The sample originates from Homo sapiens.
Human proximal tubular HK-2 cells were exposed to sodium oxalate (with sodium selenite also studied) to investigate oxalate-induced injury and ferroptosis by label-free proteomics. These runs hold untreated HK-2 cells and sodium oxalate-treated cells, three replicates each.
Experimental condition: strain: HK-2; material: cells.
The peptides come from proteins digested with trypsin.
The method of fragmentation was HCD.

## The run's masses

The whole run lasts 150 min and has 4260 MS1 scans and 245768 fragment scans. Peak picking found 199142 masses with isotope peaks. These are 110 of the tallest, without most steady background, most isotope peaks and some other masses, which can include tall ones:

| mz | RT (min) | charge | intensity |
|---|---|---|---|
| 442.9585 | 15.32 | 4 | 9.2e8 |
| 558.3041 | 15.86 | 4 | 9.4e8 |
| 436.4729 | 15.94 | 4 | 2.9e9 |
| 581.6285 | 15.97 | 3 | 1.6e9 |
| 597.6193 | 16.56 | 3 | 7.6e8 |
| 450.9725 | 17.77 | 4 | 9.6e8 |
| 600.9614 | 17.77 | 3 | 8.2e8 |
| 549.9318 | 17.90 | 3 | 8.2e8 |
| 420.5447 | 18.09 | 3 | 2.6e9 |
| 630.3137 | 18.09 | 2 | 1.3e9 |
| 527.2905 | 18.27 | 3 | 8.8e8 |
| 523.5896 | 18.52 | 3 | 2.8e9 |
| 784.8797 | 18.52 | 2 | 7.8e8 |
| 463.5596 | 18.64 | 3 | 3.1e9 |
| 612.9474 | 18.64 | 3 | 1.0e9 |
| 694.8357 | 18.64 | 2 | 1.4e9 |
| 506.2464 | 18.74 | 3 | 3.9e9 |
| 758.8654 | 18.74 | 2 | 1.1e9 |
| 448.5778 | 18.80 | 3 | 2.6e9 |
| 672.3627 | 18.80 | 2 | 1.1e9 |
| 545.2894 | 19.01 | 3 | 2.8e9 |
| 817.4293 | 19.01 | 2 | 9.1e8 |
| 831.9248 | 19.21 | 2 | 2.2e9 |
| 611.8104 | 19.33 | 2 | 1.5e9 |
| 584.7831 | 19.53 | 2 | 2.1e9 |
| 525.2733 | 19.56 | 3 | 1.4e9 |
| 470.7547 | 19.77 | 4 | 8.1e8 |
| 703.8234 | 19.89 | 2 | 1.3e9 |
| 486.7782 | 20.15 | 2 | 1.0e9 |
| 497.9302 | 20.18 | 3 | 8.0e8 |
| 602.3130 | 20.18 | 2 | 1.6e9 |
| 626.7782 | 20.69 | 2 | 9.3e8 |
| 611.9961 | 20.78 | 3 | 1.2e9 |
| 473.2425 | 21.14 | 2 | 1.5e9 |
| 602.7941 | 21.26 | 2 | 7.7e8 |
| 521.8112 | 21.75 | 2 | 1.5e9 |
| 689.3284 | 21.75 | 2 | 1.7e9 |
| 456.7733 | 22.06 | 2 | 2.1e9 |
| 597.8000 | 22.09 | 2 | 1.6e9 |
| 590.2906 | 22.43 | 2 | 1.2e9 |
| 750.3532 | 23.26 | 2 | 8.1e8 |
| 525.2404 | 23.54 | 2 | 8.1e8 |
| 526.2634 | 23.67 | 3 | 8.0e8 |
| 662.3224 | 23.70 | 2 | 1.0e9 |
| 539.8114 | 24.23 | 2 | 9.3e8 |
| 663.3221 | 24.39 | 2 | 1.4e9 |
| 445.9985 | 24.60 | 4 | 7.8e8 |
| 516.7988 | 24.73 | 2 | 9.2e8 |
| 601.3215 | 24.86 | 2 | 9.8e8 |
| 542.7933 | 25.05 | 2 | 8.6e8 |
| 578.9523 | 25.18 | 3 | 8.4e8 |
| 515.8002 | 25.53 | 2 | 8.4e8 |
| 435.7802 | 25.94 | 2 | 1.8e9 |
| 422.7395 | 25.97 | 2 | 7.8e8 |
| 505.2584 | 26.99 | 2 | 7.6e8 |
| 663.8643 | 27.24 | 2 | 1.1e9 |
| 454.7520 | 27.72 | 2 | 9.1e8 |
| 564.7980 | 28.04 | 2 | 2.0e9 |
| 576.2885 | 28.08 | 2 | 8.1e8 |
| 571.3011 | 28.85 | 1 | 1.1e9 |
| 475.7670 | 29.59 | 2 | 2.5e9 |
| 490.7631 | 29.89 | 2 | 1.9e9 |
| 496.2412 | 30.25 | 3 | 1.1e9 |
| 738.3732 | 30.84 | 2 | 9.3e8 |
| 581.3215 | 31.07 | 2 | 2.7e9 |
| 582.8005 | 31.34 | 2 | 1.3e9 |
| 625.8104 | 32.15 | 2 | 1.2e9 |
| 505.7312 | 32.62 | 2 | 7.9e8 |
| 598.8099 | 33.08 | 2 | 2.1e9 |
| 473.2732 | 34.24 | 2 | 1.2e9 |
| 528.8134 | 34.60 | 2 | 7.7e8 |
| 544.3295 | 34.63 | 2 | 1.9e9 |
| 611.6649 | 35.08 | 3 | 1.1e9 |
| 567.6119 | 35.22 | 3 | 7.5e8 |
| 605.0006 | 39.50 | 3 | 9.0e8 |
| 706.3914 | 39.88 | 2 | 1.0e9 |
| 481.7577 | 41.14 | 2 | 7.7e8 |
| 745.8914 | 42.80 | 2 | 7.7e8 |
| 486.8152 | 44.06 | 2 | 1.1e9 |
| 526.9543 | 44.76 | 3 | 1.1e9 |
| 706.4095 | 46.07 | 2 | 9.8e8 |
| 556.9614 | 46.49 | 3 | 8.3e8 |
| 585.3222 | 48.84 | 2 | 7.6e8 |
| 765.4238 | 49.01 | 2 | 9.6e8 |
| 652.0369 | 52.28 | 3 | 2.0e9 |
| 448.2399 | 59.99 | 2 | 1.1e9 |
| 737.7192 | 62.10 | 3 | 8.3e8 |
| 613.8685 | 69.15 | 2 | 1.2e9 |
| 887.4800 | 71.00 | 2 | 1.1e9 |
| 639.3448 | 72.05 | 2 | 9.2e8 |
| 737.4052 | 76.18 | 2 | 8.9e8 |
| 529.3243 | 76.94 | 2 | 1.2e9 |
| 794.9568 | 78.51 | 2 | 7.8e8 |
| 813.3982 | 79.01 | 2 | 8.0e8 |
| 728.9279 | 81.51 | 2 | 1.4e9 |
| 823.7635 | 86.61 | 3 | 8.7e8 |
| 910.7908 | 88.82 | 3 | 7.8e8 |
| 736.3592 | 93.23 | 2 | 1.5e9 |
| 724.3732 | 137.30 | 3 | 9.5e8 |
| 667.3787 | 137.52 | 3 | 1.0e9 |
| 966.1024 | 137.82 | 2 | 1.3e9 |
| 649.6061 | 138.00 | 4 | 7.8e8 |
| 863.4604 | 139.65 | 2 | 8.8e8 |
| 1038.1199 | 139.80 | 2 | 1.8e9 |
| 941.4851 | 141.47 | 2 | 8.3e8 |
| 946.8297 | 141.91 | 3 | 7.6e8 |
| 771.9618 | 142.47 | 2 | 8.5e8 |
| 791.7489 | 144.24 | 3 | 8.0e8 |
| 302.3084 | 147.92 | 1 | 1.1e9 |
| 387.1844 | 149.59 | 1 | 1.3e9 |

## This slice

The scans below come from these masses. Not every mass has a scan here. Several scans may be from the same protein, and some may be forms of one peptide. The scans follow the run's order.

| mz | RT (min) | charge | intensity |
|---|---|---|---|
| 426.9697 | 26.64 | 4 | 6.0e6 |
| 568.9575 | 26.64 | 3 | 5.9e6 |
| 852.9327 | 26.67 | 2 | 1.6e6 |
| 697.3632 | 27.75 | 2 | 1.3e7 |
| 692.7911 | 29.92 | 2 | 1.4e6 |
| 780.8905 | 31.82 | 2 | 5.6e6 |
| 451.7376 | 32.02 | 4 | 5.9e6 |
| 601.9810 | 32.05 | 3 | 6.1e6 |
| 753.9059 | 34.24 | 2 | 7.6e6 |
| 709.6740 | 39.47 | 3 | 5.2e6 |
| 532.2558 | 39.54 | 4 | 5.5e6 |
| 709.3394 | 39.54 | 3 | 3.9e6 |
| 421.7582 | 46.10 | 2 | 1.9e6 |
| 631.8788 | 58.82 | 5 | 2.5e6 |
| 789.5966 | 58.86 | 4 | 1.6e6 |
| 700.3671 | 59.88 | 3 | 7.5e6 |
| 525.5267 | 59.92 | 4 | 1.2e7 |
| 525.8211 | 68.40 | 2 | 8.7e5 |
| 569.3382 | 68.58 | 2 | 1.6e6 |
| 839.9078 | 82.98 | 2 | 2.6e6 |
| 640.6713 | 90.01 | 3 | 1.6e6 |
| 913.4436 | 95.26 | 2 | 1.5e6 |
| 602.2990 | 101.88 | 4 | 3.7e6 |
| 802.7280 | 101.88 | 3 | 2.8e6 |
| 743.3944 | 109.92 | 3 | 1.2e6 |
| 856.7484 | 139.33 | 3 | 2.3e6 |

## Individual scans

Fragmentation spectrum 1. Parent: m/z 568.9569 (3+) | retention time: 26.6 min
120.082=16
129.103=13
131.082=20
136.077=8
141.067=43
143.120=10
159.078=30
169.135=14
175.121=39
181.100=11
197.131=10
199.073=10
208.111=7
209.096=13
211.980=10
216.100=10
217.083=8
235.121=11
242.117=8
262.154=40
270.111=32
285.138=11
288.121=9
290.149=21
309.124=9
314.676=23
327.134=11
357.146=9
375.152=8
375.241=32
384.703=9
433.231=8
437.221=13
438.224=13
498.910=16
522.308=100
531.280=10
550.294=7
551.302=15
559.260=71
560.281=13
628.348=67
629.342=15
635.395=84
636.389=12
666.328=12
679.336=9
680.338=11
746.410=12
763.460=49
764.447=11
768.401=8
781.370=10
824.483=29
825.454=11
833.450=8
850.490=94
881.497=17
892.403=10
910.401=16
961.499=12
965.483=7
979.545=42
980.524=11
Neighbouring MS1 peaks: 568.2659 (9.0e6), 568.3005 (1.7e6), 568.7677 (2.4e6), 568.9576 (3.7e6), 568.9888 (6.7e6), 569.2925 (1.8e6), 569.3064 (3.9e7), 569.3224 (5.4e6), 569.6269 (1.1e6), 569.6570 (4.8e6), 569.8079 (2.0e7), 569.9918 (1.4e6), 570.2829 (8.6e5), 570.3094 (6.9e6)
Fragment annotation: 120.082 immonium F; 175.121 y1; 290.149 y2; 384.703 b7 2+; 498.910 y13 3+; 679.336 y12 2+; 680.338 y5; 768.401 b7
ID: IPHFTATADAFKDDR
Assignment confidence: long shot
Source protein: Protein disulfide-isomerase A5 (PDIA5, Q14554), if the peptide is right

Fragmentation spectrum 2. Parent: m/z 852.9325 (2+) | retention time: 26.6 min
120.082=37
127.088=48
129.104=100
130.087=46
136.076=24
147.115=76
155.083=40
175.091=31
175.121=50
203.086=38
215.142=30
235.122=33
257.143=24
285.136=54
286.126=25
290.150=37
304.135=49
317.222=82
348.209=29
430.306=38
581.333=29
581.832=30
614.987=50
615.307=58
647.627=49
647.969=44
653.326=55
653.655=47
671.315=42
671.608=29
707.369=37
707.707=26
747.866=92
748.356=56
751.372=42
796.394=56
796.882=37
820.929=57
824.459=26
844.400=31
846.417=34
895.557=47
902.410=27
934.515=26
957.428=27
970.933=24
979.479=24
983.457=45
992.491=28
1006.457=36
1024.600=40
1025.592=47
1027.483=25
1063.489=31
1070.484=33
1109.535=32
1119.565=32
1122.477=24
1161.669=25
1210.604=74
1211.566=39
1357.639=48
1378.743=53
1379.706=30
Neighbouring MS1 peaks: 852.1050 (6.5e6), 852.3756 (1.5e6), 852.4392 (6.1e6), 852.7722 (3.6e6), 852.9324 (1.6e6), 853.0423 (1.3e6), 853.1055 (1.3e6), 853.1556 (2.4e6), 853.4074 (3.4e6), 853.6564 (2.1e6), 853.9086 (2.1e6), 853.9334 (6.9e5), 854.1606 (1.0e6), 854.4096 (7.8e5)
Fragment annotation: 120.082 immonium F; 175.121 y1; 290.150 y2; 348.209 b3; 747.866 y13 2+; 751.372 y6; 796.394 y14 2+; 844.400 parent-NH3 2+; 1109.535 y10; 1210.604 y11; 1357.639 y12
ID: IPHFTATADAFKDDR
Assignment confidence: near certain
Source protein: Protein disulfide-isomerase A5 (PDIA5, Q14554)

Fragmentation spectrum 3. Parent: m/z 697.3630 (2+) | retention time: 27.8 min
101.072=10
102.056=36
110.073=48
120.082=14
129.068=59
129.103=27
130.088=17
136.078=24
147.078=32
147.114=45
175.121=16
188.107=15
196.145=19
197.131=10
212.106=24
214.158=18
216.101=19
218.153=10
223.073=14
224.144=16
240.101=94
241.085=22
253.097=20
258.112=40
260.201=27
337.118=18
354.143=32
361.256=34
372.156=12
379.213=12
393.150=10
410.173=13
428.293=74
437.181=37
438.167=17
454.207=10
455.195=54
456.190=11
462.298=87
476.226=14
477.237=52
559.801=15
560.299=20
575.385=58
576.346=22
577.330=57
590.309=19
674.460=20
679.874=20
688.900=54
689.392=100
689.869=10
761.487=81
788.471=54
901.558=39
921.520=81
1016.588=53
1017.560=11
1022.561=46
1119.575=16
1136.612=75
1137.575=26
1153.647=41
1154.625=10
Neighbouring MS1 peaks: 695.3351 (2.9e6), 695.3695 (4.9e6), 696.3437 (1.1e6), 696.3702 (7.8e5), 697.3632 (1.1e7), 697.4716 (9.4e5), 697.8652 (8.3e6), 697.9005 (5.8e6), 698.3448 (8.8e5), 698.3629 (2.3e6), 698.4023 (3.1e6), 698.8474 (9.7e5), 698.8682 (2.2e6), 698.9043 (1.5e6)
Fragment annotation: 101.072 immonium Q; 102.056 a1; 129.103 y1-H2O; 130.088 y1-NH3; 147.114 y1; 188.107 int NT-CO; 216.101 int NT; 240.101 b2-H2O; 241.085 b2-NH3; 258.112 b2; 260.201 y2; 354.143 b3-H2O; 372.156 b3; 455.195 b4-H2O; 462.298 y4; 559.801 y10-H2O 2+; 560.299 y10-NH3 2+; 575.385 y5; 674.460 y6; 761.487 y7; 921.520 y8; 1022.561 y9; 1136.612 y10
ID: EQNTC(cam)SVITTLK
Assignment confidence: near certain
Source protein: WD repeat and FYVE domain-containing protein 1 (WDFY1, Q8IWB7)

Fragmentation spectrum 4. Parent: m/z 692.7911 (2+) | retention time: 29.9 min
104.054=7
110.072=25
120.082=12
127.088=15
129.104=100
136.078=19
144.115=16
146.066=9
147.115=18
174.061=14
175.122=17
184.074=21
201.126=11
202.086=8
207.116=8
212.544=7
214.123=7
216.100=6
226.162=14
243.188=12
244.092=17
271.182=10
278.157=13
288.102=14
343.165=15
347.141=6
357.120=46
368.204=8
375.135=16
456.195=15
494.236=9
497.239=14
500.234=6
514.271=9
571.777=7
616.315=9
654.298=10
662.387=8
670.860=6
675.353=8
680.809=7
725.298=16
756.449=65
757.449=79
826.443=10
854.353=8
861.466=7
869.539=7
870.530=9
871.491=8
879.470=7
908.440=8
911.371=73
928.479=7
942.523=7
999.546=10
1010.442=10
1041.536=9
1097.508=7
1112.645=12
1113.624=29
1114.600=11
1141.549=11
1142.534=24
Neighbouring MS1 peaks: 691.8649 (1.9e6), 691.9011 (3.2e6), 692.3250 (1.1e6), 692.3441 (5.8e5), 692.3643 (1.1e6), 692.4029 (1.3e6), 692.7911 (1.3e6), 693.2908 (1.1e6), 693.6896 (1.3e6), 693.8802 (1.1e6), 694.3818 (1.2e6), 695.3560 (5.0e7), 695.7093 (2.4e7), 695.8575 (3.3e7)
Fragment annotation: 104.054 immonium M; 129.104 y1-H2O; 146.066 a1; 147.115 y1; 174.061 b1; 278.157 y2; 288.102 b2; 347.141 a3; 357.120 b3-H2O; 375.135 b3; 456.195 b4-H2O; 494.236 y4; 725.298 y6; 854.353 y7; 911.371 y8; 1010.442 y9
ID: (ac)-MNSVGEAC(cam)TDMK
Assignment confidence: near certain
Source protein: TP53-regulated inhibitor of apoptosis 1 (TRIAP1, O43715)

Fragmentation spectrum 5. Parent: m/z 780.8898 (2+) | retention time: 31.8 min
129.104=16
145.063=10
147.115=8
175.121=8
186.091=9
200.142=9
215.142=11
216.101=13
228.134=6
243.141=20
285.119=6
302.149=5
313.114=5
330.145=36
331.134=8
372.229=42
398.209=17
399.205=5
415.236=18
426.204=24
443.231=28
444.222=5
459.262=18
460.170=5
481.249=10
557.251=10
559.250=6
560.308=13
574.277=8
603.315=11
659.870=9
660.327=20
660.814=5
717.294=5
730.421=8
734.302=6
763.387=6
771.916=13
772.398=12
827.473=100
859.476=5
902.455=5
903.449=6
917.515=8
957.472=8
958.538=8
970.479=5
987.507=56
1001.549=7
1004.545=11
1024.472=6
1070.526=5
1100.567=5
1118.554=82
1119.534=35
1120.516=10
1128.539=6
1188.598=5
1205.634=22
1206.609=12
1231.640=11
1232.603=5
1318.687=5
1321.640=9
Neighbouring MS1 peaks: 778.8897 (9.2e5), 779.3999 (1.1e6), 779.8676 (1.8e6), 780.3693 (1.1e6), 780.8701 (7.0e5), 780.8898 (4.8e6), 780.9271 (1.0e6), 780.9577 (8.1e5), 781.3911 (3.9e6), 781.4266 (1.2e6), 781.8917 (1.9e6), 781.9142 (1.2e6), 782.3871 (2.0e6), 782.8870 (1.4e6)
Fragment annotation: 129.104 y1-H2O; 145.063 b2; 147.115 y1; 186.091 int AN; 200.142 y2-H2O; 215.142 int LT; 216.101 b3; 302.149 a4; 330.145 b4; 372.229 y4; 415.236 a5; 426.204 b5-NH3; 443.231 b5; 459.262 y5; 557.251 b6-NH3; 560.308 y6; 574.277 b6; 730.421 y8; 734.302 b7; 827.473 y9; 970.479 y10-NH3; 987.507 y10; 1118.554 y11; 1231.640 y12
ID: SGANIMC(cam)PGLTSPGAK
Assignment confidence: near certain
Source protein: Malignant T-cell-amplified sequence 1 (MCTS1, Q9ULC4) (or a close relative)

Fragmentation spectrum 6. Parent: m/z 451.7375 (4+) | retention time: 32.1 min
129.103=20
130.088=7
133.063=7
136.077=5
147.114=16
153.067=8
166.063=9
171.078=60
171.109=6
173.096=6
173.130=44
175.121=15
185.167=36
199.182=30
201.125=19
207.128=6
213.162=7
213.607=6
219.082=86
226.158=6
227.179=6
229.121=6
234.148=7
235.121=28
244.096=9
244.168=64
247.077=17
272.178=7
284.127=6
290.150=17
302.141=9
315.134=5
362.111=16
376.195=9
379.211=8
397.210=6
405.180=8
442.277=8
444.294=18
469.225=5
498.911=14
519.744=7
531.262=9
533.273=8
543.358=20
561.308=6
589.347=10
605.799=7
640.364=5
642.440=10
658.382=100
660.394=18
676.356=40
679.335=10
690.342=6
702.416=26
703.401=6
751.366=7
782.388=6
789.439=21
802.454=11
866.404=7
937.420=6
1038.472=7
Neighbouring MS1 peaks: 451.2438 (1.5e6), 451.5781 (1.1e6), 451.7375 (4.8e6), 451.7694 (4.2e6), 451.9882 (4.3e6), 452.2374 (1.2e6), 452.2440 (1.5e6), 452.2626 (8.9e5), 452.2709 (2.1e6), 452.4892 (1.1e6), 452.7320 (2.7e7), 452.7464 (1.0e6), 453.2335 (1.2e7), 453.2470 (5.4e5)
Against scan 2, this peptide measures about 99.07 Da heavier. Shared peaks include that scan's y1, y2 and y6.
Fragment annotation: 175.121 y1; 185.167 a2; 213.162 b2; 290.150 y2; 376.195 y6 2+; 405.180 y3; 469.225 y8 2+; 498.911 y13 3+; 519.744 y9 2+; 531.262 y14 3+; 533.273 y4; 605.799 y11 2+; 679.335 y12 2+; 751.366 y6; 866.404 y7; 937.420 y8; 1038.472 y9
ID: VIPHFTATADAFKDDR
Assignment confidence: near certain
Source protein: Protein disulfide-isomerase A5 (PDIA5, Q14554)

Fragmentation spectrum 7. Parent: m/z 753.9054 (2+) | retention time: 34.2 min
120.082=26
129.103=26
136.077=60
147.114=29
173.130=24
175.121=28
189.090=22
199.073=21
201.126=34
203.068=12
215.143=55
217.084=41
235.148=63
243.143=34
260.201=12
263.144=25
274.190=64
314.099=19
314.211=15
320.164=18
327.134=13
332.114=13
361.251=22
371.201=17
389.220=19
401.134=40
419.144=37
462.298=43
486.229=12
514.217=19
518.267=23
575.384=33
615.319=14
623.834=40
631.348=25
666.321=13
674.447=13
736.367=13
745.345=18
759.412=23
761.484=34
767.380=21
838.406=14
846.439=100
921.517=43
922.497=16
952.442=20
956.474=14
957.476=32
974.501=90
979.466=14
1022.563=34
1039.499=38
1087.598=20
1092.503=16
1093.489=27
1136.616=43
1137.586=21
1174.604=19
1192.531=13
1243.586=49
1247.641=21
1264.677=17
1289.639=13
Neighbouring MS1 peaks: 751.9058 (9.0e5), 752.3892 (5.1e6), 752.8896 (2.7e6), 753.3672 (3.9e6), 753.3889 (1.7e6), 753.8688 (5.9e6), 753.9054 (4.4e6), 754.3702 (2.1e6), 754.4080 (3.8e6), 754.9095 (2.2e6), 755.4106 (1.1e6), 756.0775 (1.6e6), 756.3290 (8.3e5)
Relative to scan 3, this peptide measures about 113.08 Da heavier. Shared peaks include that scan's y2, y4, y5, y6, y7, y8, y9 and y10. Shifted by that mass: that scan's b2 to 371.201 (b3 here).
Fragment annotation: 129.103 y1-H2O; 147.114 y1; 215.143 a2; 260.201 y2; 314.211 int VIT; 361.251 y3; 371.201 b3; 462.298 y4; 575.384 y5; 623.834 y11-H2O 2+; 674.447 y6; 761.484 y7; 921.517 y8; 1022.563 y9; 1136.616 y10; 1247.641 y11-NH3; 1264.677 y11
ID: LEQNTC(cam)SVITTLK
Assignment confidence: near certain
Source protein: WD repeat and FYVE domain-containing protein 1 (WDFY1, Q8IWB7)

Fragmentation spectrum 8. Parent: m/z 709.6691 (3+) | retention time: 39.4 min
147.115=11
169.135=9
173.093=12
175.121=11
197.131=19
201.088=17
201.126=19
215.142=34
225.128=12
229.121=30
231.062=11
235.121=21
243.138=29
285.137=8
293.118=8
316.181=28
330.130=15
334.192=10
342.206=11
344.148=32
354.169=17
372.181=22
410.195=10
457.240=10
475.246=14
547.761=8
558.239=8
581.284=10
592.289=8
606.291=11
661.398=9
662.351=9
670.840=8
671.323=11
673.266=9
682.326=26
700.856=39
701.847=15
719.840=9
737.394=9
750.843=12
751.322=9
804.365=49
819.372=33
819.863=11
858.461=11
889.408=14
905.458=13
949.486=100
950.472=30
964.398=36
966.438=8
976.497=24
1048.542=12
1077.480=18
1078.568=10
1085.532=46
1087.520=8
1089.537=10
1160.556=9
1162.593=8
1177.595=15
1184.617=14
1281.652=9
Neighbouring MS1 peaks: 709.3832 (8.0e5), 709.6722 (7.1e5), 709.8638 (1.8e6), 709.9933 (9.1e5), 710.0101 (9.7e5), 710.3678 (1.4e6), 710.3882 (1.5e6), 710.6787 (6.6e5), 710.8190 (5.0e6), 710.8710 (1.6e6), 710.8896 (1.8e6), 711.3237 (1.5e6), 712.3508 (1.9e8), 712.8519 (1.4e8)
Fragment annotation: 175.121 y1; 201.126 a2; 229.121 b2; 342.206 b3; 410.195 y6 2+; 547.761 y9 2+; 581.284 y4; 682.326 y5; 751.322 y12 2+; 819.372 y6; 819.863 y13 2+; 966.438 y7; 1077.480 y9-NH3
ID: VELFHYQ(deam)DGAFHTEYNR
Assignment confidence: toss-up
Close rivals: VELFHYQDGAFHTEYNR selected as M+1 - long shot
Source protein: Protein disulfide-isomerase A5 (PDIA5, Q14554)

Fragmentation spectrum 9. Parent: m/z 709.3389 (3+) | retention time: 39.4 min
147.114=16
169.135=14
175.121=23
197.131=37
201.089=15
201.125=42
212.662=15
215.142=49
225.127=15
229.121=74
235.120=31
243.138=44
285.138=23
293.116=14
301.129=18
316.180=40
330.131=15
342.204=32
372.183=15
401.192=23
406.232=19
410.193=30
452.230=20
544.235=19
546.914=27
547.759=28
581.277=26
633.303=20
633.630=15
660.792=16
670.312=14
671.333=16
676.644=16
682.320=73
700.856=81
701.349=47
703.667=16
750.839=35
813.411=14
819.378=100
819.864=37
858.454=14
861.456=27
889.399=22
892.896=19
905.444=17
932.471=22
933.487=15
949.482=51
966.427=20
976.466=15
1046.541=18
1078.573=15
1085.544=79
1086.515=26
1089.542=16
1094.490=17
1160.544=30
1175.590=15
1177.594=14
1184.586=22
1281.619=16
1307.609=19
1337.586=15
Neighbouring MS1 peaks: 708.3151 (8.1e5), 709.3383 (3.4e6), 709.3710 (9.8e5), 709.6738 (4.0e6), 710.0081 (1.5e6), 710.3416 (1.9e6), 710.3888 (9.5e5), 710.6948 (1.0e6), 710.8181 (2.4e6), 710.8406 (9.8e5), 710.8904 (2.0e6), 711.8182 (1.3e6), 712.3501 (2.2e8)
Fragment annotation: 175.121 y1; 201.125 a2; 229.121 b2; 342.204 b3; 401.192 y6-H2O 2+; 410.193 y6 2+; 452.230 y3; 547.759 y9 2+; 581.277 y4; 660.792 y11-NH3 2+; 682.320 y5; 703.667 parent-NH3 3+; 750.839 y12 2+; 819.378 y6; 892.896 y14 2+; 966.427 y7; 1094.490 y9; 1160.544 b10; 1307.609 b11; 1337.586 y11
ID: VELFHYQDGAFHTEYNR
Assignment confidence: near certain
Source protein: Protein disulfide-isomerase A5 (PDIA5, Q14554)

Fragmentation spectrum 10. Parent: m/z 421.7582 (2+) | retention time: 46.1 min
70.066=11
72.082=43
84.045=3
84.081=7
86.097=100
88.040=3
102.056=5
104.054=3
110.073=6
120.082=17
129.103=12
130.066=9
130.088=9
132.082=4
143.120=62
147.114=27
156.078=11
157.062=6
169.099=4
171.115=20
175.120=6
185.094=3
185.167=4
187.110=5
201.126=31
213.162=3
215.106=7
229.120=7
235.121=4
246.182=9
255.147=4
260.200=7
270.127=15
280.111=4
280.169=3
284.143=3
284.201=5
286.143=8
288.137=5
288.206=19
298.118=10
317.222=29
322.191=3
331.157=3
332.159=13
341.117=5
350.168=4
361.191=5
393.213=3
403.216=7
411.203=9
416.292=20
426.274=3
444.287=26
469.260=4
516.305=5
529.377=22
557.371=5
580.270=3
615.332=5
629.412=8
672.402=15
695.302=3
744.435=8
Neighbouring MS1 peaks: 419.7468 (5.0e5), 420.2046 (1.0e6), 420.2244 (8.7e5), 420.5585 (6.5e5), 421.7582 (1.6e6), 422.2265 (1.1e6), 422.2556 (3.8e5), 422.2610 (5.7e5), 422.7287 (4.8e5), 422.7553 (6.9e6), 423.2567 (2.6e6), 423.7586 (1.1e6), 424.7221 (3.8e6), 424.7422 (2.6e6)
Fragment annotation: 70.066 immonium P; 84.081 immonium K-NH3; 86.097 immonium L/I; 88.040 immonium D; 129.103 y1-H2O; 130.088 y1-NH3; 143.120 a2; 147.114 y1; 171.115 b2; 260.200 y2; 286.143 b3; 426.274 y4-H2O; 444.287 y4; 557.371 y5; 672.402 y6
ID: GLDIPSIK
Assignment confidence: likely
Source protein: ATP-dependent RNA helicase DDX42 (DDX42, Q86XP3), if the peptide is right

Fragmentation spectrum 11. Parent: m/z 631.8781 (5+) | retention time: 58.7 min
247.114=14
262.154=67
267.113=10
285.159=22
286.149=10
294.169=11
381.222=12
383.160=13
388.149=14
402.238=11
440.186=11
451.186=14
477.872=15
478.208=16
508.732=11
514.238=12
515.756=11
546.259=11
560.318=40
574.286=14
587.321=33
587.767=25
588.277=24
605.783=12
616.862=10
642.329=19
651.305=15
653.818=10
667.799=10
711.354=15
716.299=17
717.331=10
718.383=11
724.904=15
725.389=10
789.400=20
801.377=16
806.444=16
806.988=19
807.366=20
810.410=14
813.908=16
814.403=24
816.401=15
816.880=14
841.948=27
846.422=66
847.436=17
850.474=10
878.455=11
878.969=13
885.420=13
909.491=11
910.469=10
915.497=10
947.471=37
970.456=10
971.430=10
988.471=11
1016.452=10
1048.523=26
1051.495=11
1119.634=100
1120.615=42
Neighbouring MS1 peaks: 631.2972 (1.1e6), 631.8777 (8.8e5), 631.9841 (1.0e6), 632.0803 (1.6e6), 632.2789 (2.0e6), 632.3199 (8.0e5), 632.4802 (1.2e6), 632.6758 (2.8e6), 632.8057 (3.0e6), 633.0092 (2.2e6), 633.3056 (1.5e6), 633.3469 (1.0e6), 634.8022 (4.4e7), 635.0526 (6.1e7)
Fragment annotation: 262.154 y2; 388.149 b4; 477.872 y12 3+; 478.208 y12 3+ isotope; 508.732 y8 2+; 514.238 y4; 587.767 y10 2+; 651.305 y5; 667.799 b11 2+; 716.299 y12 2+; 885.420 y7; 1016.452 y8
ID: DSGQYWPSIYHTMASPC(cam)SAMAYHHDSR
Assignment confidence: very likely
Source protein: WD repeat and FYVE domain-containing protein 1 (WDFY1, Q8IWB7)

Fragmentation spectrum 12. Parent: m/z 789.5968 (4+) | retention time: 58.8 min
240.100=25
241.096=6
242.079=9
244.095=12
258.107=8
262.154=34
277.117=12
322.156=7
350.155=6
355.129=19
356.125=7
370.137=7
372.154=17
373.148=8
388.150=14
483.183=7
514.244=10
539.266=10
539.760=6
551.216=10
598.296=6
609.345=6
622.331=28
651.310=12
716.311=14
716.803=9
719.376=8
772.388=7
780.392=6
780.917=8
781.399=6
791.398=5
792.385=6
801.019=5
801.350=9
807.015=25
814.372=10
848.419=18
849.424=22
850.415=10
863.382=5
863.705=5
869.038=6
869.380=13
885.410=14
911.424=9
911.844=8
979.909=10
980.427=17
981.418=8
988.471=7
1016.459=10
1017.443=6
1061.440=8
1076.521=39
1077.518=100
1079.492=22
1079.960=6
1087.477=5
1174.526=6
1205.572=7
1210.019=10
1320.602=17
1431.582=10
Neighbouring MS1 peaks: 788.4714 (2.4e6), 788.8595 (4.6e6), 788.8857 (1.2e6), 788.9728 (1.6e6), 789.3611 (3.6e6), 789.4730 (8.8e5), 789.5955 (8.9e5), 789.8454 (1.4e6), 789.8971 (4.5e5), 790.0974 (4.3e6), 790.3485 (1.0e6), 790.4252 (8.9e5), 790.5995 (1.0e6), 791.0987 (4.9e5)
The same neutral mass as scan 11, at another charge and at about the same time. Recurring here: scan 11's b4, y2, y4, y5, y7 and y12 2+.
Fragment annotation: 242.079 b3-H2O; 262.154 y2; 370.137 b4-H2O; 388.150 b4; 514.244 y4; 551.216 b5; 651.310 y5; 716.311 y12 2+; 807.015 y21 3+; 814.372 y6; 869.038 y22 3+; 869.380 y22 3+ isotope; 885.410 y7; 911.424 b16 2+; 979.909 y17 2+; 1016.459 b9-H2O; 1017.443 b9-NH3; 1061.440 y18 2+; 1087.477 y9; 1174.526 y10; 1210.019 y21 2+; 1431.582 y12
ID: DSGQYWPSIYHTMASPC(cam)SAMAYHHDSR
Assignment confidence: very likely
Source protein: WD repeat and FYVE domain-containing protein 1 (WDFY1, Q8IWB7)

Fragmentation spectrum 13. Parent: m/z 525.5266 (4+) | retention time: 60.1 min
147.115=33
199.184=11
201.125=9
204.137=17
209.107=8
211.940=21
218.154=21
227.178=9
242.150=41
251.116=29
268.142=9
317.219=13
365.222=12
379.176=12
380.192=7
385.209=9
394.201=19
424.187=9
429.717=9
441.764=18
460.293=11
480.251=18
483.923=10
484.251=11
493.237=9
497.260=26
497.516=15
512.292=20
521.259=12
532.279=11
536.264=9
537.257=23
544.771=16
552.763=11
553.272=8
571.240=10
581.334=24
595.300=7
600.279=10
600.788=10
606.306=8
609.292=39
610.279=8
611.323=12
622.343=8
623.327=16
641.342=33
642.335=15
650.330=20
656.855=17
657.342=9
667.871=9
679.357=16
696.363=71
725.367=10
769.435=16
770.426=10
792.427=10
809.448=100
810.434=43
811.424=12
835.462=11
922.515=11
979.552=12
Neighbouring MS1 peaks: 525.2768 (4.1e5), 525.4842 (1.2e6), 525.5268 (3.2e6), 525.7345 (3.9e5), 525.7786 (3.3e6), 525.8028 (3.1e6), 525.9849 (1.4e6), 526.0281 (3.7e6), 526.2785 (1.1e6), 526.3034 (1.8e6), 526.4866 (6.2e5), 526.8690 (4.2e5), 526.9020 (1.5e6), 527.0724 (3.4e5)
Fragment annotation: 147.115 y1; 201.125 y2-NH3; 218.154 y2; 251.116 b2; 365.222 y3; 379.176 b3; 394.201 b7 2+; 429.717 b8 2+; 441.764 y7 2+; 480.251 b9 2+; 483.923 y12 3+; 497.260 y17 4+; 512.292 y4; 521.259 parent-NH3 4+; 537.257 b5; 544.771 b10 2+; 600.279 b11-H2O 2+; 609.292 b11 2+; 623.327 y5-H2O; 641.342 y5; 650.330 b6; 656.855 y11 2+; 725.367 y12 2+; 769.435 y6; 810.434 y14 2+
ID: (ac)-AHQTGIHATEELKEFFAK
Assignment confidence: near certain
Source protein: Twinfilin-2 (TWF2, Q6IBS0)

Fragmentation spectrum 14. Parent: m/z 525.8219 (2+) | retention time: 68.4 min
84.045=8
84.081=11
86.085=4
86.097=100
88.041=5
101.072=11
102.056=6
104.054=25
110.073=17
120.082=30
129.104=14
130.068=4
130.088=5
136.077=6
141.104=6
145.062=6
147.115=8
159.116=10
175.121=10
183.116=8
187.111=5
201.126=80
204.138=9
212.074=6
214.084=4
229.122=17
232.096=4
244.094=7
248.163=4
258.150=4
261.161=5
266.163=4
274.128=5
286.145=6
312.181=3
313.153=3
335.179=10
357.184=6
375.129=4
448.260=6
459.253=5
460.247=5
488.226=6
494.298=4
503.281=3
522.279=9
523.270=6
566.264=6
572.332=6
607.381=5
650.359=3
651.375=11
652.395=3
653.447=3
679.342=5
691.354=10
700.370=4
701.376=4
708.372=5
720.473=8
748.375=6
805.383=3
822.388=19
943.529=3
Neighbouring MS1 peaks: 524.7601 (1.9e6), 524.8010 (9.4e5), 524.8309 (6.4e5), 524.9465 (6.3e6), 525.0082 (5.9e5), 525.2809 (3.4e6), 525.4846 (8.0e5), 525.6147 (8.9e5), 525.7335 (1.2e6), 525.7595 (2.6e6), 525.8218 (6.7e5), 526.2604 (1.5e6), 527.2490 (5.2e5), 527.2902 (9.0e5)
Fragment annotation: 84.081 immonium K-NH3; 86.097 immonium L/I; 120.082 immonium F; 129.104 y1-H2O; 130.088 y1-NH3; 145.062 b2; 147.115 y1; 214.084 b3-H2O; 232.096 b3; 248.163 y2; 313.153 b4-H2O; 494.298 y4; 607.381 y5; 720.473 y6
ID: SGSVLLFVTK
Assignment confidence: very likely
Source protein: ATP-dependent RNA helicase DDX42 (DDX42, Q86XP3)

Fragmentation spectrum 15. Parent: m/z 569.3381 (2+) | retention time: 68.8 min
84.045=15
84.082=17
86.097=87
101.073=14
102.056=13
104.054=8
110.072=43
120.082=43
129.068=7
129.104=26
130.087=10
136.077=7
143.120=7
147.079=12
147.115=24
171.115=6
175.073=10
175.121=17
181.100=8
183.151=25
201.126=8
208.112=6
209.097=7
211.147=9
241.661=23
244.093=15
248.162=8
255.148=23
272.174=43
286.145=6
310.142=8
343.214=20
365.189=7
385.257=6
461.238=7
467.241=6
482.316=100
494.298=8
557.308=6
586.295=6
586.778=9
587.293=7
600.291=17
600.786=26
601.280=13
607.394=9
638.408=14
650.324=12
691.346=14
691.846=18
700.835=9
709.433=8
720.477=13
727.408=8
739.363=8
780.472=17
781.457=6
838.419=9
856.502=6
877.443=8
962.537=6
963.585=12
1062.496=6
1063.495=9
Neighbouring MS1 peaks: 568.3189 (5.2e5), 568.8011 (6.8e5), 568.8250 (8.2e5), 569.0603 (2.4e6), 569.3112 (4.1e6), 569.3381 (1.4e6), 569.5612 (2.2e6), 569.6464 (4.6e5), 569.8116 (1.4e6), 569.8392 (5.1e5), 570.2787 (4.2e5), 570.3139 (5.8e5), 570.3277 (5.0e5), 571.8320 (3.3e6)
Against scan 14, the neutral mass is about 87.03 Da heavier. The peaks in common include scan 14's y1, y2, y4, y5 and y6.
Fragment annotation: 84.082 immonium K-NH3; 86.097 immonium L/I; 120.082 immonium F; 129.104 y1-H2O; 130.087 y1-NH3; 147.079 a2; 147.115 y1; 175.073 b2; 248.162 y2; 494.298 y4; 607.394 y5; 720.477 y6; 963.585 y9
ID: SSGSVLLFVTK
Assignment confidence: likely
Source protein: ATP-dependent RNA helicase DDX42 (DDX42, Q86XP3), if the peptide is right

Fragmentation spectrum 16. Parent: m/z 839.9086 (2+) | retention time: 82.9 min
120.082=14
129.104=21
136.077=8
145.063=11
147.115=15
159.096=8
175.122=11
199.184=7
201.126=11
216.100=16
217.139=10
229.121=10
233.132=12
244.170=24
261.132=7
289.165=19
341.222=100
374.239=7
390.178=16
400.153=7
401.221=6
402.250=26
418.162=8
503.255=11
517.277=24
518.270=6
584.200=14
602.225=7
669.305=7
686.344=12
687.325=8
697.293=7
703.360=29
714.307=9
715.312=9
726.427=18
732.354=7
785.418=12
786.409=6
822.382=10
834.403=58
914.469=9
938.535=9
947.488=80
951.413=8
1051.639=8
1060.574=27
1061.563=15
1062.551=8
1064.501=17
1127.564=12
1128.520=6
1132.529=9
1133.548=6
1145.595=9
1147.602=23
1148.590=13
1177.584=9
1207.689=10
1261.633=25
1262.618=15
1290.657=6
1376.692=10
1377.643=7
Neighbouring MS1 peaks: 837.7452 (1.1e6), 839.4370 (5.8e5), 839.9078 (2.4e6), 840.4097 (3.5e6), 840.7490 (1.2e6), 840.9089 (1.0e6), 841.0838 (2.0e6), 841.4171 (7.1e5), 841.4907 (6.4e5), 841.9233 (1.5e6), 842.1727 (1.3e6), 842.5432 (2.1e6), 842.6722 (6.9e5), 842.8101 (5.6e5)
Fragment annotation: 145.063 b2; 159.096 immonium W; 175.122 y1; 216.100 b3; 289.165 y3; 400.153 b5-H2O; 402.250 y4; 418.162 b5; 517.277 y5; 703.360 y6; 714.307 b8-H2O; 732.354 y13 2+; 834.403 y7; 947.488 y8; 1060.574 y9; 1147.602 y10
ID: SGASDNSIIMWDIGGR
Assignment confidence: near certain
Source protein: WD repeat and FYVE domain-containing protein 1 (WDFY1, Q8IWB7)

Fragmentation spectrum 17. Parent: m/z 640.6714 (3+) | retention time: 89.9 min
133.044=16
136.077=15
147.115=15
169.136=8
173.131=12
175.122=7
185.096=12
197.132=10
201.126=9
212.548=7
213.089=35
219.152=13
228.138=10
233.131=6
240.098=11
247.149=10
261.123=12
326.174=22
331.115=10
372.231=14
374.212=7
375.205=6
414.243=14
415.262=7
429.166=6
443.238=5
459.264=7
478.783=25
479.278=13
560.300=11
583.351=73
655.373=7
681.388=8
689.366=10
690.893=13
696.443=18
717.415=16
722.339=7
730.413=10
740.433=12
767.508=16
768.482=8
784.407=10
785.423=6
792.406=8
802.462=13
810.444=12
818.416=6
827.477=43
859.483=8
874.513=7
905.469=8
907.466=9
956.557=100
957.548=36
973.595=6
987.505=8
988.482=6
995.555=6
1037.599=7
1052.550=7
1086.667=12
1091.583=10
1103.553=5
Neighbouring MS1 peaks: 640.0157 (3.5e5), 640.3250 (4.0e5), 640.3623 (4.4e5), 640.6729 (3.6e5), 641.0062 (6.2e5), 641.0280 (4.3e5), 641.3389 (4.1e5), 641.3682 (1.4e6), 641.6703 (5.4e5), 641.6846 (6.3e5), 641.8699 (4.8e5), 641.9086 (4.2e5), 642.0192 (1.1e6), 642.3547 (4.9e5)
Compared with scan 5, this peptide measures about 359.23 Da heavier. Recurring here: scan 5's y1, y4, y5, y6, y8, y9 and y10. Moved by the same mass: that scan's b4 to 689.366 (b7 here), b5 to 802.462 (b8 here).
Fragment annotation: 133.044 immonium C(cam); 147.115 y1; 201.126 y2-NH3; 219.152 a2; 247.149 b2; 372.231 y4; 414.243 y9 2+; 459.264 y5; 560.300 y6; 655.373 y7-H2O; 689.366 b7; 730.413 y8; 785.423 b8-NH3; 802.462 b8; 810.444 y9-NH3; 827.477 y9; 987.505 y10
ID: FVLSGANIMC(cam)PGLTSPGAK
Assignment confidence: near certain
Source protein: Malignant T-cell-amplified sequence 1 (MCTS1, Q9ULC4) (or a close relative)
Probable second peptide in the scan: DPIPYLPPLEK, 2+, precursor 641.37. Ions: 213.089 b2; 326.174 b3; 583.351 y5; 696.443 y6; 956.557 y8

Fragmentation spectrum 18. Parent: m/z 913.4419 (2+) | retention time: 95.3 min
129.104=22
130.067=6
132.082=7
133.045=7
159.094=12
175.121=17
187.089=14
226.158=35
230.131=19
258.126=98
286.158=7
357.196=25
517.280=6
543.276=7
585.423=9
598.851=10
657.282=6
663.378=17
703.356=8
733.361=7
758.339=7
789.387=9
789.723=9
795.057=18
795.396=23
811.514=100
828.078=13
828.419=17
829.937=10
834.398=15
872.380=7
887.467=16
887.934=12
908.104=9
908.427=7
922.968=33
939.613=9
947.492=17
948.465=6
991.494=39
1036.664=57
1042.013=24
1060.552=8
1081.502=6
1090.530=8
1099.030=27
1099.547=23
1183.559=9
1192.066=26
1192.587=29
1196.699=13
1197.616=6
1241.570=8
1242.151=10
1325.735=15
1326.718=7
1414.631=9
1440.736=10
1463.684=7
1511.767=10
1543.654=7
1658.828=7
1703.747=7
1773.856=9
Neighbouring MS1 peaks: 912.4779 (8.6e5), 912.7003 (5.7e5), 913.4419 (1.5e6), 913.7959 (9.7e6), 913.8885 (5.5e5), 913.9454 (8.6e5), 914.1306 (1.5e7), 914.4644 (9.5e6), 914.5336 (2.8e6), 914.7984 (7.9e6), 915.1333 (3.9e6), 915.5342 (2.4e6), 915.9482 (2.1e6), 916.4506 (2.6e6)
Against scan 16, the neutral mass is about 147.07 Da heavier. Shared peaks include that scan's y1, y5, y6, y7, y8 and y9.
Fragment annotation: 159.094 immonium W; 175.121 y1; 517.280 y5; 703.356 y6; 834.398 y7; 947.492 y8; 1060.552 y9; 1463.684 y13
ID: FSGASDNSIIMWDIGGR
Assignment confidence: very likely
Source protein: WD repeat and FYVE domain-containing protein 1 (WDFY1, Q8IWB7)

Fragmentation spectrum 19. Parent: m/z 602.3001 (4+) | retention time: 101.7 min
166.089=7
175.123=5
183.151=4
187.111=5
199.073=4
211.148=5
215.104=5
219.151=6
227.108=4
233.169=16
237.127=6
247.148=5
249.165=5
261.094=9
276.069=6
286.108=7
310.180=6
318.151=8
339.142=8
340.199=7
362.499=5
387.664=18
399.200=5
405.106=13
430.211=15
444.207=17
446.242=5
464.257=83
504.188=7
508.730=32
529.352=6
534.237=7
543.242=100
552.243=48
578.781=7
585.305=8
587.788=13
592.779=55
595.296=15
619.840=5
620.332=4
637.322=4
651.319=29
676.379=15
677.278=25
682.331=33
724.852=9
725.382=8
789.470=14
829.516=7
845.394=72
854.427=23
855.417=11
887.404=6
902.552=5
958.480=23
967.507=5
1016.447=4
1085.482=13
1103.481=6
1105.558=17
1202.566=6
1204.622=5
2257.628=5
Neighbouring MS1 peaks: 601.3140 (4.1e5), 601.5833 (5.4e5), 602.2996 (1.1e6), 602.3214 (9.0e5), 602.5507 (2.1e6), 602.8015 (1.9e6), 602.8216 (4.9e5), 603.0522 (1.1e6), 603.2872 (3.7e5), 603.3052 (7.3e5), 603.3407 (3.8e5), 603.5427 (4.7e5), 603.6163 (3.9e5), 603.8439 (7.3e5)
Fragment annotation: 183.151 int PL-CO; 187.111 int SV; 211.148 int PL; 219.151 int VF-CO; 247.148 int VF; 310.180 y2; 318.151 int PGY; 339.142 b6 2+; 387.664 b7 2+; 444.207 b8 2+; 446.242 y4-H2O; 464.257 y4; 508.730 b9 2+; 543.242 b10-H2O 2+; 552.243 b10 2+; 592.779 b11-H2O 2+; 595.296 y5; 651.319 b12 2+; 677.278 b6; 682.331 y6; 724.852 b13 2+; 845.394 y7; 887.404 b8; 958.480 y8; 1016.447 b9; 1085.482 b10-H2O; 1103.481 b10; 1105.558 y9; 1202.566 b11; 1204.622 y10
ID: HTHEGDPLESVVFIYSMPGYK
Assignment confidence: near certain
Source protein: Twinfilin-2 (TWF2, Q6IBS0)

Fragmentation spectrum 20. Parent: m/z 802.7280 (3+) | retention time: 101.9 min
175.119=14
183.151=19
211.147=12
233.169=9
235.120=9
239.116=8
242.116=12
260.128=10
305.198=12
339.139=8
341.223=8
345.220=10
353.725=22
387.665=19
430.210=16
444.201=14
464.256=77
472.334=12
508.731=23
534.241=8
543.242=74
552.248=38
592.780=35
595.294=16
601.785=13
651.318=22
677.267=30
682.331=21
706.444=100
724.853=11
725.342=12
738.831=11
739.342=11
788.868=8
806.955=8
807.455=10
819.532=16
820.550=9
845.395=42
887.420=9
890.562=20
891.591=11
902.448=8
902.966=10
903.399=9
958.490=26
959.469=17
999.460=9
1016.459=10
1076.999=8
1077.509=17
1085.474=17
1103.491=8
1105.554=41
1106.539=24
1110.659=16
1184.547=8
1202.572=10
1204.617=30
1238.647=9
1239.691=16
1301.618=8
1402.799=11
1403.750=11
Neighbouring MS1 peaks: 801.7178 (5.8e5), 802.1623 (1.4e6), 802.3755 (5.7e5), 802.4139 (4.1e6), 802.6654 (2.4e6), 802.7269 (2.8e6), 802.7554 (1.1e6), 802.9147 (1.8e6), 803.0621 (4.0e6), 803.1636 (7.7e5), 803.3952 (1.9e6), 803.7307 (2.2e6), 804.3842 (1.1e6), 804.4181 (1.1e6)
The same neutral mass as scan 19, in a different charge state and at about the same time. The peaks in common include that scan's b13 2+, y4, y5, y6, y7, y8, y9 and y10.
Fragment annotation: 183.151 int PL-CO; 211.147 int PL; 239.116 b2; 339.139 b6 2+; 387.665 b7 2+; 464.256 y4; 508.731 b9 2+; 543.242 b10-H2O 2+; 552.248 b10 2+; 592.780 b11-H2O 2+; 595.294 y5; 601.785 b11 2+; 651.318 b12 2+; 677.267 b6; 682.331 y6; 724.853 b13 2+; 845.395 y7; 887.420 b8; 958.490 y8; 1016.459 b9; 1085.474 b10-H2O; 1103.491 b10; 1105.554 y9; 1184.547 b11-H2O; 1202.572 b11; 1204.617 y10; 1301.618 b12
ID: HTHEGDPLESVVFIYSMPGYK
Assignment confidence: near certain
Source protein: Twinfilin-2 (TWF2, Q6IBS0)

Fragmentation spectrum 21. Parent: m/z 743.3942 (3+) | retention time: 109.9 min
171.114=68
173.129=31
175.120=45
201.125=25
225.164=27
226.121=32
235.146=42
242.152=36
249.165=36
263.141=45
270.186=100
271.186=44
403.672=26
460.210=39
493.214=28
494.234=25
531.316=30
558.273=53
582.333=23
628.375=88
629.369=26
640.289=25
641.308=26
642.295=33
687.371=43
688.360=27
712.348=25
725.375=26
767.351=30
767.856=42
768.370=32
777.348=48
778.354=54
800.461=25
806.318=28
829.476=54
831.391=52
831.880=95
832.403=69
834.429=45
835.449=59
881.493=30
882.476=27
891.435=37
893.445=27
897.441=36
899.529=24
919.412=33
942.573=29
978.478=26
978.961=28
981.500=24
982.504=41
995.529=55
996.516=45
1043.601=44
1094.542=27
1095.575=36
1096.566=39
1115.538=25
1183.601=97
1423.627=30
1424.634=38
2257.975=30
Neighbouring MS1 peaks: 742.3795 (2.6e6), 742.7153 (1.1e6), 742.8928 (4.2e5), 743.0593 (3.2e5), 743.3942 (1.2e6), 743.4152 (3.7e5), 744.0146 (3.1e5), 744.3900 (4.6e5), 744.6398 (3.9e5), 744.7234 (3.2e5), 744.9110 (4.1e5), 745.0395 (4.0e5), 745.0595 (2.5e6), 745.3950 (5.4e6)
Fragment annotation: 175.120 y1; 403.672 b6 2+; 460.210 b7 2+; 558.273 b9-H2O 2+; 582.333 y4; 806.318 b6; 881.493 y7; 919.412 b7; 995.529 y8; 1115.538 b9-H2O
ID: C(cam)HEHIEILTVNGELLFFR selected as M+1
Assignment confidence: likely
Close rivals: C(cam)HEHIEILTVN(deam)GELLFFR - long shot
Source protein: Malignant T-cell-amplified sequence 1 (MCTS1, Q9ULC4)

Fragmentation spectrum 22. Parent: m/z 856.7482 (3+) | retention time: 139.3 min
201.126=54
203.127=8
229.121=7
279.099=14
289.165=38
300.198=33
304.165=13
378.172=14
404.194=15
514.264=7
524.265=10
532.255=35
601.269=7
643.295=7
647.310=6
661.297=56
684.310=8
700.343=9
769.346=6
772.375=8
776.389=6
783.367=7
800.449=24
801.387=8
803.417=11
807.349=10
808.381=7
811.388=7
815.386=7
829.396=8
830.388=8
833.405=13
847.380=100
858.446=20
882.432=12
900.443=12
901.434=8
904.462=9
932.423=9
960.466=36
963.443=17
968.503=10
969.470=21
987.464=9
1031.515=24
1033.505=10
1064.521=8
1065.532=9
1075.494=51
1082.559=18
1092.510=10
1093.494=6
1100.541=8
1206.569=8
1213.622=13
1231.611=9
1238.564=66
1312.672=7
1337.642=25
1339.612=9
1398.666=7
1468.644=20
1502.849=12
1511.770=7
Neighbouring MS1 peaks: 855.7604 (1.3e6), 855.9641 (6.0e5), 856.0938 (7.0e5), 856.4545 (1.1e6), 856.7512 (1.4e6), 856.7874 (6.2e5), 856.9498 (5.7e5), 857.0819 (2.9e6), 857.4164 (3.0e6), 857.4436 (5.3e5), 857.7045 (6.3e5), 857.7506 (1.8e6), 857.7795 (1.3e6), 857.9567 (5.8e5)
Fragment annotation: 201.126 b2; 229.121 int DI; 279.099 int YD; 289.165 y3; 300.198 b3; 378.172 int VYD; 404.194 y4; 532.255 y5; 643.295 y6-H2O; 661.297 y6; 811.388 b8-H2O; 829.396 b8; 847.380 y7; 882.432 b9-H2O; 900.443 b9; 960.466 y8; 969.470 b10-H2O; 987.464 b10; 1075.494 y9; 1082.559 b11-H2O; 1231.611 b12; 1238.564 y10; 1312.672 b13-H2O; 1337.642 y11
ID: SIVVDGEEASLMVYDIWEQDGGR
Assignment confidence: near certain
Source protein: GTP-binding protein RAD (RRAD, P55042)

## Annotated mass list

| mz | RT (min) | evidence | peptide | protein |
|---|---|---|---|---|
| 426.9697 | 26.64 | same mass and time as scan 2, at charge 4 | IPHFTATADAFKDDR | PDIA5 |
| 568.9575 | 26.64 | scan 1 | IPHFTATADAFKDDR (only a guess) | PDIA5, if the peptide is right |
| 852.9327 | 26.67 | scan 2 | IPHFTATADAFKDDR | PDIA5 |
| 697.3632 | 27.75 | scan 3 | EQNTC(cam)SVITTLK | WDFY1 |
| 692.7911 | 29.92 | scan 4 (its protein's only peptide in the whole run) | (ac)-MNSVGEAC(cam)TDMK | TRIAP1 (rests on one peptide) |
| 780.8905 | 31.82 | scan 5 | SGANIMC(cam)PGLTSPGAK | MCTS1 (or a close relative) |
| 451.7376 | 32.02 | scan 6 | VIPHFTATADAFKDDR | PDIA5 |
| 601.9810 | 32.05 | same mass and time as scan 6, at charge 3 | VIPHFTATADAFKDDR | PDIA5 |
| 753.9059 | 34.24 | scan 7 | LEQNTC(cam)SVITTLK | WDFY1 |
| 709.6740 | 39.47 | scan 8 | VELFHYQ(deam)DGAFHTEYNR (uncertain) | PDIA5 |
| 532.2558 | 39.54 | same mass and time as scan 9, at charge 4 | VELFHYQDGAFHTEYNR | PDIA5 |
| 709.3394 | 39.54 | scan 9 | VELFHYQDGAFHTEYNR | PDIA5 |
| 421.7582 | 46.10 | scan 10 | GLDIPSIK (uncertain) | DDX42, if the peptide is right |
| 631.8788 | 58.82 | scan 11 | DSGQYWPSIYHTMASPC(cam)SAMAYHHDSR | WDFY1 |
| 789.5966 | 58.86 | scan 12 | DSGQYWPSIYHTMASPC(cam)SAMAYHHDSR | WDFY1 |
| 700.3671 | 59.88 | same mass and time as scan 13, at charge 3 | (ac)-AHQTGIHATEELKEFFAK | TWF2 |
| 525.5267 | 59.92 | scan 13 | (ac)-AHQTGIHATEELKEFFAK | TWF2 |
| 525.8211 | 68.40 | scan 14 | SGSVLLFVTK | DDX42 |
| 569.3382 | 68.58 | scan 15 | SSGSVLLFVTK (uncertain) | DDX42, if the peptide is right |
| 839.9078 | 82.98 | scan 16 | SGASDNSIIMWDIGGR | WDFY1 |
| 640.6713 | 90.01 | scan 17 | FVLSGANIMC(cam)PGLTSPGAK | MCTS1 (or a close relative) |
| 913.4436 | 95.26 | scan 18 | FSGASDNSIIMWDIGGR | WDFY1 |
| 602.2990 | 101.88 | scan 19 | HTHEGDPLESVVFIYSMPGYK | TWF2 |
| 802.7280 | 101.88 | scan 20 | HTHEGDPLESVVFIYSMPGYK | TWF2 |
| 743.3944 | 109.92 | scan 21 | C(cam)HEHIEILTVNGELLFFR selected as M+1 (uncertain) | MCTS1 |
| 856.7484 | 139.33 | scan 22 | SIVVDGEEASLMVYDIWEQDGGR | RRAD |

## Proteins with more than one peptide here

- Scans 2, 6, 8 and 9: 3 peptides of Protein disulfide-isomerase A5 (PDIA5, Q14554). These scans cover residues 108-124 and 432-447 of its 519 residues. Scan 1 may belong here too.
- Scans 3, 7, 11, 12, 16 and 18: 5 peptides of WD repeat and FYVE domain-containing protein 1 (WDFY1, Q8IWB7). These scans cover residues 55-81, 184-196 and 215-231 of its 410 residues.
- Scans 5, 17 and 21: 3 peptides of Malignant T-cell-amplified sequence 1 (MCTS1, Q9ULC4). These scans cover residues 55-72 and 104-122 of its 181 residues. 2 of the peptides could also come from a close relative.
- Scans 13, 19 and 20: 2 peptides of Twinfilin-2 (TWF2, Q6IBS0). These scans cover residues 2-19 and 243-263 of its 349 residues.